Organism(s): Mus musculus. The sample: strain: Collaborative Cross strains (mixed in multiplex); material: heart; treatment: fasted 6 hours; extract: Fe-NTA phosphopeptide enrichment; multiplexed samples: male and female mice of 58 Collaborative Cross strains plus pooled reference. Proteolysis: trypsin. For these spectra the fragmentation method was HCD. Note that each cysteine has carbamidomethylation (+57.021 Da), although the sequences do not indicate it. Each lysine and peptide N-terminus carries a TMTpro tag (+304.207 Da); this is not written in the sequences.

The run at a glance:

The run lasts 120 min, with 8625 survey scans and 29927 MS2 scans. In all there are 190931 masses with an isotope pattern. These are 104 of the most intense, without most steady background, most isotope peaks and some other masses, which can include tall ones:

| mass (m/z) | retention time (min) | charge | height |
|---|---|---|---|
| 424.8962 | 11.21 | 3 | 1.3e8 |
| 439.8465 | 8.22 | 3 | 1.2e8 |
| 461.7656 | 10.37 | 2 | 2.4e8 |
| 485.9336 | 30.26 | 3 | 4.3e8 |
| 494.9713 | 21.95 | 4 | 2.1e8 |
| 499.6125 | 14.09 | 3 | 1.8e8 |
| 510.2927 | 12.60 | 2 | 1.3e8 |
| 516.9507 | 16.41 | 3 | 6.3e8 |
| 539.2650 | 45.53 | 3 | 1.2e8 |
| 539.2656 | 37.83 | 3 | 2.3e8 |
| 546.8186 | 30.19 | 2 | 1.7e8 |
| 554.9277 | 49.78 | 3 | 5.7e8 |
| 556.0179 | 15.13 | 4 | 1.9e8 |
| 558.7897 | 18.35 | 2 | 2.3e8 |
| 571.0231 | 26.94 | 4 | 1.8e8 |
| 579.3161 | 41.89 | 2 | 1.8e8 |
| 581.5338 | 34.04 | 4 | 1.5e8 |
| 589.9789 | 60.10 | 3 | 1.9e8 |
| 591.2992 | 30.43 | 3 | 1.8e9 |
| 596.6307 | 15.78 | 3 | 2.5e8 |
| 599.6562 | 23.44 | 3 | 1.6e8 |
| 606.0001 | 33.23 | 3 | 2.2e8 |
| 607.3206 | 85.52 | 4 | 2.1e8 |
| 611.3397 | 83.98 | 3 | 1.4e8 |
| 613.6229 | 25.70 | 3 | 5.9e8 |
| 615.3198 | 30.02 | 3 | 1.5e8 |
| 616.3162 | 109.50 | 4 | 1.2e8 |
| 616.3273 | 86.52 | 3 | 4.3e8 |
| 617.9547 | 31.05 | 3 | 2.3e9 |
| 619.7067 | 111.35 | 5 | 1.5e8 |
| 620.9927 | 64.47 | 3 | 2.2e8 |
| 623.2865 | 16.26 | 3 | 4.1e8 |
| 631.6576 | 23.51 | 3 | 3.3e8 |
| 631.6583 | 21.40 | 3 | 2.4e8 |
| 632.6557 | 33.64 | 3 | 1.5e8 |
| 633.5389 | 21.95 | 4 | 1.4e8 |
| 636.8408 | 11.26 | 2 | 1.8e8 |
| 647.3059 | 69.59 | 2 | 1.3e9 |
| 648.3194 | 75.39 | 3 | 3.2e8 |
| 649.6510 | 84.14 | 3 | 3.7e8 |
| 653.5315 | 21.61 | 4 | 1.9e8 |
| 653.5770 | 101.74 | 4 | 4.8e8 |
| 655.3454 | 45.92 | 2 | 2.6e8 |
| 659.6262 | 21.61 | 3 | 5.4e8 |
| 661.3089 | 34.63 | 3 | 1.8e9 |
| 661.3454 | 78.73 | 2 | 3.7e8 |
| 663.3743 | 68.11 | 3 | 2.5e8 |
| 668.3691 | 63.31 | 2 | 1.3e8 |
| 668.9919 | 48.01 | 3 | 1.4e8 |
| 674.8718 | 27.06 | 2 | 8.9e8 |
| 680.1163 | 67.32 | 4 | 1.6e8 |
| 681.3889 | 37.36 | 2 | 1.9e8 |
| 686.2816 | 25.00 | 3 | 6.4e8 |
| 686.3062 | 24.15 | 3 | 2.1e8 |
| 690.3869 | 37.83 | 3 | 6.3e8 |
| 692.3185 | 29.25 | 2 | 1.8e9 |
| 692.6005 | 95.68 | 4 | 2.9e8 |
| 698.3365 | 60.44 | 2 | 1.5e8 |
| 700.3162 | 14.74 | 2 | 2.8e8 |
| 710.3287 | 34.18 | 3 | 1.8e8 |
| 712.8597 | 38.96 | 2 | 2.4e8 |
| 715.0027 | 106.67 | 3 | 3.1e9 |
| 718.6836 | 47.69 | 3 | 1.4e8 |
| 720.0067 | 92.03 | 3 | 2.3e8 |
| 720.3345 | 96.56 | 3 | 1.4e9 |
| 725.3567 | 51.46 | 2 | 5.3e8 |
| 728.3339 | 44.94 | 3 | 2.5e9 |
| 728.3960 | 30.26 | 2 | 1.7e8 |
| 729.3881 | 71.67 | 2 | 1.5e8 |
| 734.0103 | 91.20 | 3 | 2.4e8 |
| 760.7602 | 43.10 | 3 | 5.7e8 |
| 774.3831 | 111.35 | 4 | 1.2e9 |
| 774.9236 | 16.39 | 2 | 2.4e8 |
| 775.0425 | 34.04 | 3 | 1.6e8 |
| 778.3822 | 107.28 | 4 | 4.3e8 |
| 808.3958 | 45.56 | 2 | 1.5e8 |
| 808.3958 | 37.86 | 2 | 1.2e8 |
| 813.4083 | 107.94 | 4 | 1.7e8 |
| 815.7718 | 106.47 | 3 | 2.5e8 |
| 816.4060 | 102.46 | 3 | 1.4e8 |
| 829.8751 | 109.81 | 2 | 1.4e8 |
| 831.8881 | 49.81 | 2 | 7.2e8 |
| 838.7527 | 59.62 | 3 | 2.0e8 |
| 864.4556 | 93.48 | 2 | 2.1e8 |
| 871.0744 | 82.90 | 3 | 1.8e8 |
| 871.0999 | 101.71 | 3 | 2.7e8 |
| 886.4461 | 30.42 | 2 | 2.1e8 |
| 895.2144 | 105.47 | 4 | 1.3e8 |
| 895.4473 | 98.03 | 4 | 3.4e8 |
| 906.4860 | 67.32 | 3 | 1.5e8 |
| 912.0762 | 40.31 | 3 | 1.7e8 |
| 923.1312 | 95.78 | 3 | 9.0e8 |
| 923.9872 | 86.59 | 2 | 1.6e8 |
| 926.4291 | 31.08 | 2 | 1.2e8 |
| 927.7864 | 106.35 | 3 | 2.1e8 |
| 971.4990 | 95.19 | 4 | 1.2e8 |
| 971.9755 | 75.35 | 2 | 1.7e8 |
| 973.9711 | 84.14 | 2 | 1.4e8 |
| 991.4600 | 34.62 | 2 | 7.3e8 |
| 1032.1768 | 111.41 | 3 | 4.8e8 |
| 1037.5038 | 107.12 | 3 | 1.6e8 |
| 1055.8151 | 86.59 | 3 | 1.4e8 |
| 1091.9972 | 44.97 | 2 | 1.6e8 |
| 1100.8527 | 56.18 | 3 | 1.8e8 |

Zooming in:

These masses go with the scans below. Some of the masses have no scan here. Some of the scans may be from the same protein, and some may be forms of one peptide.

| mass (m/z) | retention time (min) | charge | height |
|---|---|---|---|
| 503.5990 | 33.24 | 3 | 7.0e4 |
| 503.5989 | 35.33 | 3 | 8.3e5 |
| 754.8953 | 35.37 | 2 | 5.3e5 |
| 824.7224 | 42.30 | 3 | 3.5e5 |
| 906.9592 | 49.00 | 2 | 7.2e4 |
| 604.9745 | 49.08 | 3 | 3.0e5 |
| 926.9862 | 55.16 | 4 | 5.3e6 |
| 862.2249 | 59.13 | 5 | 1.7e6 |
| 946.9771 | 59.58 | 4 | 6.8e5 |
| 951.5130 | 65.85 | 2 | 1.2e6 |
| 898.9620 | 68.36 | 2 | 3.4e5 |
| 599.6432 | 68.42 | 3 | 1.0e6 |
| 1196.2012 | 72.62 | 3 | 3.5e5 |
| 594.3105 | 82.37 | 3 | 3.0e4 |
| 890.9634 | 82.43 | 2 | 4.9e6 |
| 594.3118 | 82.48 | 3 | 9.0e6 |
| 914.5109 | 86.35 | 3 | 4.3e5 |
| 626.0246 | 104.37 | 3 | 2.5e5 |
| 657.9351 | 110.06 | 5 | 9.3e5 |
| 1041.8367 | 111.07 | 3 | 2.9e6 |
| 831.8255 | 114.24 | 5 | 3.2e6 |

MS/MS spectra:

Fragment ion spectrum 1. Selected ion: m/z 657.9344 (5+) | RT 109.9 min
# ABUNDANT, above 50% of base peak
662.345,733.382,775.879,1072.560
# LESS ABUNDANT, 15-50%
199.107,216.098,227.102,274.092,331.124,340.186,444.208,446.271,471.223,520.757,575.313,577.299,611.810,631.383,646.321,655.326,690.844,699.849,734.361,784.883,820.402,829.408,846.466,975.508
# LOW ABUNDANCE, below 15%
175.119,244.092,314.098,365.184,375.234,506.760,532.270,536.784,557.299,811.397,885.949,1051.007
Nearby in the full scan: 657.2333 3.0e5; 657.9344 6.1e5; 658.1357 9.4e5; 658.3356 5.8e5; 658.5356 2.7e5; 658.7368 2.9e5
What each peak is:
1072.560 → y(10)+
662.345 → y(6)+
733.382 → y(7)+
331.124 → int(SQD)
690.844 → b(10)-H2O++
520.757 → b(6)++
227.102 → int(PE)
734.361 → b(11)-H2O++
784.883 → b(12)-H2O++
655.326 → b(9)-H2O++
577.299 → b(7)++
446.271 → y(4)+
820.402 → b(13)-H2O++
846.466 → y(8)+
611.810 → b(8)-H2O++
471.223 → b(5)++
829.408 → b(13)++
699.849 → b(10)++
575.313 → y(5)+
199.107 → int(PE-CO)
975.508 → y(9)+
216.098 → int(SQ)
340.186 → int(IPE)
444.208 → int(LSQD)
631.383 → b(3)-H3PO4+
244.092 → int(QD)
375.234 → y(3)+
536.784 → y(10)++
1051.007 → b(17)++
365.184 → b(3)++
557.299 → y(5)-H2O+
175.119 → y(1)+
885.949 → b(14)++
Putative IDs: {"TRS(ph)PDVISSASTALSQDIPEIASEALSR": "moderate", "T(ph)RSPDVISSASTALSQDIPEIASEALSR": "very weak"}

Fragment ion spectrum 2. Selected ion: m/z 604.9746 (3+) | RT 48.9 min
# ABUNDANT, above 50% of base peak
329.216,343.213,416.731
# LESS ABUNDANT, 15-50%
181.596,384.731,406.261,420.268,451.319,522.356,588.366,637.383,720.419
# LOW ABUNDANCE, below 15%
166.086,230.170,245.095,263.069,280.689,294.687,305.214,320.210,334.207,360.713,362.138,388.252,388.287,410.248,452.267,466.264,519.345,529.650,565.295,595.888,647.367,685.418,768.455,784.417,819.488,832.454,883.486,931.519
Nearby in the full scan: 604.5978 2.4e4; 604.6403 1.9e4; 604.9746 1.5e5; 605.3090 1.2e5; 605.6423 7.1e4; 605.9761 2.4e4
What each peak is:
588.366 → b(3)-H3PO4+
637.383 → y(3)+
522.356 → y(2)+
451.319 → y(1)+
720.419 → y(4)-CH4SO+
406.261 → b(1)+
832.454 → b(5)-H3PO4+
784.417 → y(4)+
519.345 → b(2)+
305.214 → tag ion
819.488 → y(5)-CH4SO+
362.138 → int(VM(ox)D)
685.418 → b(4)-H3PO4+
883.486 → y(5)+
931.519 → b(6)-H3PO4+
Putative IDs: {"TIS(ph)PM(ox)VM(ox)DAK": "very strong"}

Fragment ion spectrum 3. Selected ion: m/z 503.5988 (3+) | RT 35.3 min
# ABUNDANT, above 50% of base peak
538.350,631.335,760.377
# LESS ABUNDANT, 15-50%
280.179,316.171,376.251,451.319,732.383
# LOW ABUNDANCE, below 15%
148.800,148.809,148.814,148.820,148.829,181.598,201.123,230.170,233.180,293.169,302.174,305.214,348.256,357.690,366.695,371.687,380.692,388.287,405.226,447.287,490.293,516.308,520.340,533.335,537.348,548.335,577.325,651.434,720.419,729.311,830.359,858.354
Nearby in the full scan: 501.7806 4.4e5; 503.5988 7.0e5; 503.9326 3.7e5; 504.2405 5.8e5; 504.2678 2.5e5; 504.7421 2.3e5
What each peak is:
538.350 → y(2)+
760.377 → b(5)-H3PO4+
631.335 → b(4)-H3PO4+
451.319 → y(1)+
376.251 → b(1)+
858.354 → b(5)+
305.214 → tag ion
651.434 → y(3)+
447.287 → b(2)+
516.308 → b(3)-H3PO4+
348.256 → a(1)+
729.311 → b(4)+
201.123 → int(LS)
520.340 → y(2)-H2O+
830.359 → a(5)+
Putative IDs: {"AAS(ph)DELSK": "very strong"}

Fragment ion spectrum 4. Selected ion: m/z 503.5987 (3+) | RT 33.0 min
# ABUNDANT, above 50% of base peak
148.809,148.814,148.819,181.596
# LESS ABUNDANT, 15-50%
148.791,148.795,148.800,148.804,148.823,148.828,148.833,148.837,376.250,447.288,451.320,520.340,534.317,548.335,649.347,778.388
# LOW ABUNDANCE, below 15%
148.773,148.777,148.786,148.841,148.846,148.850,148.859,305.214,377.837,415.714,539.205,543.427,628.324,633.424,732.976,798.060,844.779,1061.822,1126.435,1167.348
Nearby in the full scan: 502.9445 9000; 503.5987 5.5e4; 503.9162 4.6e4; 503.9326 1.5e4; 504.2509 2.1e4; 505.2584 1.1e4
Same precursor as scan 3, but 2 min earlier. A modification may sit on another residue here, which would move the fragments between the two sites. The peaks in common include scan 3's b(1)+, b(2)+ and y(1)+.
What each peak is:
520.340 → y(2)-H3PO4+
649.347 → b(4)+
447.288 → b(2)+
778.388 → b(5)+
451.320 → y(1)+
376.250 → b(1)+
534.317 → b(3)+
305.214 → tag ion
633.424 → y(3)-H3PO4+
Putative IDs: {"AASDELS(ph)K": "very strong"}

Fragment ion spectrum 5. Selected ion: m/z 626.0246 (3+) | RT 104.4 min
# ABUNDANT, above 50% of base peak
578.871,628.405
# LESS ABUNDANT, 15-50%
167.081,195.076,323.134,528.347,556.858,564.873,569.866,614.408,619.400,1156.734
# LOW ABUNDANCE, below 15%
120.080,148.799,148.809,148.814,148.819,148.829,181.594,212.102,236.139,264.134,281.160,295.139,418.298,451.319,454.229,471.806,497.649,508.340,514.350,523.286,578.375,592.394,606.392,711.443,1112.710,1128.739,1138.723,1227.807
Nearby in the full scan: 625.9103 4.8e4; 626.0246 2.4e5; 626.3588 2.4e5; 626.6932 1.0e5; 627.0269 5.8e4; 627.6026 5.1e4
What each peak is:
578.871 → b(8)++
628.405 → b(9)++
569.866 → b(8)-H2O++
528.347 → b(7)++
1156.734 → b(8)+
619.400 → b(9)-H2O++
471.806 → b(6)++
1128.739 → a(8)+
1138.723 → b(8)-H2O+
418.298 → b(1)+
711.443 → b(11)-H3PO4++
523.286 → y(5)-H3PO4+
Putative IDs: {"IRPTGLLTVPS(ph)PQI": "strong"}

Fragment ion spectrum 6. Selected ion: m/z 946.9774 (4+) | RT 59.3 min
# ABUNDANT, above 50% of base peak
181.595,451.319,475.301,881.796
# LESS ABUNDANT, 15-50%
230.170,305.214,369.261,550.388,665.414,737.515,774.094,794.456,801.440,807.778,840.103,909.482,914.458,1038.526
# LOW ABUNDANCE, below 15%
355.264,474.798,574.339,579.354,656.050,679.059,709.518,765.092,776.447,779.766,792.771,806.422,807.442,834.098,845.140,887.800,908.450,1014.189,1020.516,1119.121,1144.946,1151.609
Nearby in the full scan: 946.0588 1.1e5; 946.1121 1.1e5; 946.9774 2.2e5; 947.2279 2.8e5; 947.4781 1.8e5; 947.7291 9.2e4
What each peak is:
451.319 → y(1)+
475.301 → b(3)++
550.388 → y(2)+
369.261 → b(1)++
909.482 → y(5)+
1038.526 → y(6)+
665.414 → y(3)+
737.515 → b(1)+
305.214 → tag ion
794.456 → y(4)+
1151.609 → y(7)+
709.518 → a(1)+
776.447 → y(4)-H2O+
1020.516 → y(6)-H2O+
Putative IDs: {"KPDGVKES(ph)TES(ph)SNTTIEDEDVK": "very weak", "KPDGVKESTES(ph)S(ph)NTTIEDEDVK": "very weak", "KPDGVKES(ph)TESS(ph)NTTIEDEDVK": "very weak", "KPDGVKES(ph)T(ph)ESSNTTIEDEDVK": "very weak"}

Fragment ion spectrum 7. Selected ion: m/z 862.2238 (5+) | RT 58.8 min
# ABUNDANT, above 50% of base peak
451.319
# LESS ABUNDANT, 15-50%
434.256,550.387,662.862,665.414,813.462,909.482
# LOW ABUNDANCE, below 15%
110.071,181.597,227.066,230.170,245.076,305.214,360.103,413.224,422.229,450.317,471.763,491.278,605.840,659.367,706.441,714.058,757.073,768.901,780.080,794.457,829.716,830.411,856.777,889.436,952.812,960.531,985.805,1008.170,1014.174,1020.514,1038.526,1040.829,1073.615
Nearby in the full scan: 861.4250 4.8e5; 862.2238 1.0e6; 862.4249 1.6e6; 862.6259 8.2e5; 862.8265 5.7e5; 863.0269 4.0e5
What each peak is:
451.319 → y(1)+
550.387 → y(2)+
662.862 → b(9)++
665.414 → y(3)+
434.256 → b(1)+
909.482 → y(5)+
605.840 → b(8)++
1073.615 → b(7)+
1038.526 → y(6)+
960.531 → b(6)+
245.076 → int(ED)
768.901 → b(11)++
794.457 → y(4)+
1020.514 → y(6)-H2O+
714.058 → b(14)+++
659.367 → b(3)+
757.073 → b(15)+++
227.066 → int(ED-H2O)
110.071 → Imm-H
305.214 → tag ion
360.103 → int(DED)
Putative IDs: {"EPQTTVIHNPDGNKESTES(ph)SNTTIEDEDVK": "very weak", "EPQTTVIHNPDGNKESTESS(ph)NTTIEDEDVK": "very weak", "EPQTTVIHNPDGNKES(ph)TESSNTTIEDEDVK": "very weak", "EPQTTVIHNPDGNKESTESSNT(ph)TIEDEDVK": "very weak"}

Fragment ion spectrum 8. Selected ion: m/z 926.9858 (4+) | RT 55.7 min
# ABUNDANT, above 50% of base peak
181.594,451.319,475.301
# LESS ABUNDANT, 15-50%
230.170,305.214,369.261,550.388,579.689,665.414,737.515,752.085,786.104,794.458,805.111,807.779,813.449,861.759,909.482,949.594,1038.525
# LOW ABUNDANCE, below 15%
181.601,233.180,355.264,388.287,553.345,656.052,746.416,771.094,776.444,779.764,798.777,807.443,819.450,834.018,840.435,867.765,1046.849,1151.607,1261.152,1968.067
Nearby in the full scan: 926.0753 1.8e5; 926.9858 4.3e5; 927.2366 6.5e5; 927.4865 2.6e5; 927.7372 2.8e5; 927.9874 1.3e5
What each peak is:
451.319 → y(1)+
475.301 → b(3)++
550.388 → y(2)+
909.482 → y(5)+
737.515 → b(1)+
1038.525 → y(6)+
665.414 → y(3)+
305.214 → tag ion
369.261 → b(1)++
949.594 → b(3)+
794.458 → y(4)+
1151.607 → y(7)+
834.018 → b(7)++
776.444 → y(4)-H2O+
553.345 → b(5)++
Putative IDs: {"KPDGVKESTES(ph)SNTTIEDEDVK": "very weak", "KPDGVKESTESS(ph)NTTIEDEDVK": "very weak", "KPDGVKES(ph)TESSNTTIEDEDVK": "very weak", "KPDGVKEST(ph)ESSNTTIEDEDVK": "very weak"}

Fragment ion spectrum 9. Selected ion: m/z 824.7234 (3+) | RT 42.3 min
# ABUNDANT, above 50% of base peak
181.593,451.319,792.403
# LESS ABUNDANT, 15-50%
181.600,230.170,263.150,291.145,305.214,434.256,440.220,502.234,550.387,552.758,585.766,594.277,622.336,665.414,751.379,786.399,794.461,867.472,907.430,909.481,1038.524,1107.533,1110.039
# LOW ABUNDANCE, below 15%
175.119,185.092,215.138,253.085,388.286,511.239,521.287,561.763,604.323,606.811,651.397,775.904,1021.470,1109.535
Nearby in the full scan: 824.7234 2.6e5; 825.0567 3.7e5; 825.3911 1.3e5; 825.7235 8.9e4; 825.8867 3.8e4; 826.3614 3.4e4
What each peak is:
451.319 → y(1)+
550.387 → y(2)+
665.414 → y(3)+
1038.524 → y(6)+
622.336 → b(3)+
434.256 → b(1)+
909.481 → y(5)+
305.214 → tag ion
751.379 → b(4)+
794.461 → y(4)+
907.430 → b(6)-H3PO4+
521.287 → b(2)+
1021.470 → b(7)-H3PO4+
604.323 → b(3)-H2O+
Putative IDs: {"ESTES(ph)SNTTIEDEDVK": "weak", "ESTESS(ph)NTTIEDEDVK": "weak"}

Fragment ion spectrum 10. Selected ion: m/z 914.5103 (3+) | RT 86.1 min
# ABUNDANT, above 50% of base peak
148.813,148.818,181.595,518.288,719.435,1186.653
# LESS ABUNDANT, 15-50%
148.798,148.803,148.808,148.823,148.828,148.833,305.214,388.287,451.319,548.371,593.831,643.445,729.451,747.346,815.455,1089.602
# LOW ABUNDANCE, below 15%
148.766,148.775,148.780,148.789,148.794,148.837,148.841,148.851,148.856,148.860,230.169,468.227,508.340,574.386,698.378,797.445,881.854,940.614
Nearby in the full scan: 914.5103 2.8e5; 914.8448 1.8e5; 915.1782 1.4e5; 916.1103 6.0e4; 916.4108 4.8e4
What each peak is:
719.435 → y(4)+
1186.653 → y(8)+
518.288 → b(3)-H3PO4+
593.831 → y(8)++
643.445 → int(PIK)
729.451 → b(9)-H3PO4++
815.455 → b(6)-H3PO4+
451.319 → y(1)+
305.214 → tag ion
1089.602 → y(7)+
940.614 → int(PTVPIK)
881.854 → precursor-H3PO4+++
508.340 → y(2)+
468.227 → int(PPCI)
Putative IDs: {"SGS(ph)PTVPIKPPCIPNGK": "moderate", "S(ph)GSPTVPIKPPCIPNGK": "very weak"}

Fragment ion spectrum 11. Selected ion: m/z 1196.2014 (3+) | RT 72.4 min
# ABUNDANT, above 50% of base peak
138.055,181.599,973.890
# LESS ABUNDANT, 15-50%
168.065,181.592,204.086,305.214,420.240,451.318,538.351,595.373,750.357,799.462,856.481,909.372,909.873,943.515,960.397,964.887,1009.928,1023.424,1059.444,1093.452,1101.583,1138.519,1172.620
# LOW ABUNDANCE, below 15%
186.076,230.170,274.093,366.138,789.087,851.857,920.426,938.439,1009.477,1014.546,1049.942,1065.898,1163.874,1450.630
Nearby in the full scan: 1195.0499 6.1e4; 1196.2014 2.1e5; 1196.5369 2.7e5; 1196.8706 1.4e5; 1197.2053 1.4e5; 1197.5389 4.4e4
What each peak is:
973.890 → b(15)-H3PO4++
909.873 → b(14)-H3PO4++ iso1
595.373 → y(3)+
1023.424 → b(16)-H3PO4++
420.240 → b(1)+
943.515 → y(7)+
1101.583 → y(9)+
750.357 → b(4)+
1138.519 → b(8)+
909.372 → b(14)-H3PO4++
1172.620 → y(10)+
856.481 → y(6)+
451.318 → y(1)+
538.351 → y(2)+
799.462 → y(5)+
305.214 → tag ion
920.426 → b(6)-H2O+
1450.630 → b(11)-H3PO4+
938.439 → b(6)+
1014.546 → y(8)+
851.857 → b(13)-H3PO4++
1009.477 → b(7)+
Putative IDs: {"DSQDTSAEQS(ph)DHDDEVASLASASGGFGSK": "very strong"}

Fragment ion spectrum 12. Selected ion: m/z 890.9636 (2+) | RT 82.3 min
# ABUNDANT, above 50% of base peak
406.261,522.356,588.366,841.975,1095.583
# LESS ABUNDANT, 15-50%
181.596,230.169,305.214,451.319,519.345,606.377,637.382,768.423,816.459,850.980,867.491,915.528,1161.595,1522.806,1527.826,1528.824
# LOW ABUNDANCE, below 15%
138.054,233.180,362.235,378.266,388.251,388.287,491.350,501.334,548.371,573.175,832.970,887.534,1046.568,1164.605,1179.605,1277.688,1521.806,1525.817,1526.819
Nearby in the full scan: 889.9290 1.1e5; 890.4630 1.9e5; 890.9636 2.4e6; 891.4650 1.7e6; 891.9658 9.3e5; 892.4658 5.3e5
Against scan 2, this peptide measures about 31.99 Da lighter. Shared peaks include that scan's b(1)+, b(2)+, y(1)+, y(2)+ and y(3)+.
What each peak is:
588.366 → b(3)-H3PO4+
841.975 → precursor-H3PO4++
522.356 → y(2)+
406.261 → b(1)+
1095.583 → y(7)+
451.319 → y(1)+
768.423 → y(4)+
305.214 → tag ion
637.382 → y(3)+
1161.595 → b(8)-H3PO4+
816.459 → b(5)-H3PO4+
519.345 → b(2)+
915.528 → b(6)-H3PO4+
867.491 → y(5)+
1164.605 → y(8)-H3PO4+
1046.568 → b(7)-H3PO4+
501.334 → b(2)-H2O+
491.350 → a(2)+
1277.688 → y(9)-H3PO4+
378.266 → a(1)+
Putative IDs: {"TIS(ph)PMVMDAK": "very strong"}

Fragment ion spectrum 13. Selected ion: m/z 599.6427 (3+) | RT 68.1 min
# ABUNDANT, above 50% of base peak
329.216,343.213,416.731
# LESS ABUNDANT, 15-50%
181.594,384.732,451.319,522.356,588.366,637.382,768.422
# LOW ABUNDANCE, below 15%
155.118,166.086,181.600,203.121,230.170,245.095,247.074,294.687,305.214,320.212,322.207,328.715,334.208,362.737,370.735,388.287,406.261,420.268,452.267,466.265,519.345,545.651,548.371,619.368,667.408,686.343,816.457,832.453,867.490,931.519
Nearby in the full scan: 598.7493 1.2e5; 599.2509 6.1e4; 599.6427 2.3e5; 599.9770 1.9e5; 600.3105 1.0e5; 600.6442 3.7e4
Compared with scan 2, this peptide measures about 16.00 Da lighter. Shared peaks include scan 2's b(1)+, b(2)+, y(1)+, y(2)+ and y(3)+. Shifted by that mass: scan 2's y(4)+ to 768.422, y(5)+ to 867.490.
What each peak is:
588.366 → b(3)-H3PO4+
637.382 → y(3)+
522.356 → y(2)+
451.319 → y(1)+
768.422 → y(4)+
867.490 → y(5)+
832.453 → b(5)-H3PO4+
406.261 → b(1)+
519.345 → b(2)+
305.214 → tag ion
619.368 → y(3)-H2O+
686.343 → b(3)+
931.519 → b(6)-H3PO4+
Putative IDs: {"TIS(ph)PM(ox)VMDAK": "very strong"}

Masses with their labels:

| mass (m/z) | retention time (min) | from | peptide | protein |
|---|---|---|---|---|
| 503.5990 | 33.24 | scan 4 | AASDELS(ph)K | Vcl |
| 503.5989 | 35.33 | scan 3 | AAS(ph)DELSK | Vcl |
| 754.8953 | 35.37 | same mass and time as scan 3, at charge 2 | AAS(ph)DELSK | Vcl |
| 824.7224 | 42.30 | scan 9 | ESTES(ph)SNTTIEDEDVK (site uncertain) | Camk2d |
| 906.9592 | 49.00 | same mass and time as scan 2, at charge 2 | TIS(ph)PM(ox)VM(ox)DAK | Vcl |
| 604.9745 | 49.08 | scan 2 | TIS(ph)PM(ox)VM(ox)DAK | Vcl |
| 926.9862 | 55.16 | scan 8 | KPDGVKESTES(ph)SNTTIEDEDVK (only a guess) | Camk2d, if the peptide is right |
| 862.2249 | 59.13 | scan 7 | EPQTTVIHNPDGNKESTES(ph)SNTTIEDEDVK (only a guess) | a variant or close relative of Camk2d, if the peptide is right |
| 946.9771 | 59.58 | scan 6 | KPDGVKES(ph)TES(ph)SNTTIEDEDVK (only a guess) | Camk2d, if the peptide is right |
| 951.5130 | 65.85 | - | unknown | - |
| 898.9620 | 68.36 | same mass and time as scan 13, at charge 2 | TIS(ph)PM(ox)VMDAK | Vcl |
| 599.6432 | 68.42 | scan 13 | TIS(ph)PM(ox)VMDAK | Vcl |
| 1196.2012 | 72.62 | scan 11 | DSQDTSAEQS(ph)DHDDEVASLASASGGFGSK | Edc4 |
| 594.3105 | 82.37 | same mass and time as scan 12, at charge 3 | TIS(ph)PMVMDAK | Vcl |
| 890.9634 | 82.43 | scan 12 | TIS(ph)PMVMDAK | Vcl |
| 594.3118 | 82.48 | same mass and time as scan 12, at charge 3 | TIS(ph)PMVMDAK | Vcl |
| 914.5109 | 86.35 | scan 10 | SGS(ph)PTVPIKPPCIPNGK (site uncertain) | Camk2d |
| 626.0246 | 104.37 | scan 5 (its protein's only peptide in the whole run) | IRPTGLLTVPS(ph)PQI | Tbck (rests on one peptide) |
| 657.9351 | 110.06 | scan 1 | TRS(ph)PDVISSASTALSQDIPEIASEALSR (site uncertain) | Edc4 |
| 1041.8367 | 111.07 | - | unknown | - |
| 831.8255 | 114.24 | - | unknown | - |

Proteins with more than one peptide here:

- Scans 1 and 11: 2 peptides of Enhancer of mRNA-decapping protein 4 (Edc4, Q3UJB9). These scans cover residues 731-758 and 875-903 of its 1406 residues.
- Scans 2, 3, 4, 12 and 13: 2 peptides of Vinculin (Vcl, Q64727). These scans cover residues 785-802 of its 1066 residues.
- Scans 9 and 10: 2 peptides of Calcium/calmodulin-dependent protein kinase type II subunit delta (Camk2d, Q6PHZ2). These scans cover residues 329-344 and 470-486 of its 499 residues. Scans 6, 7 and 8 may belong here too.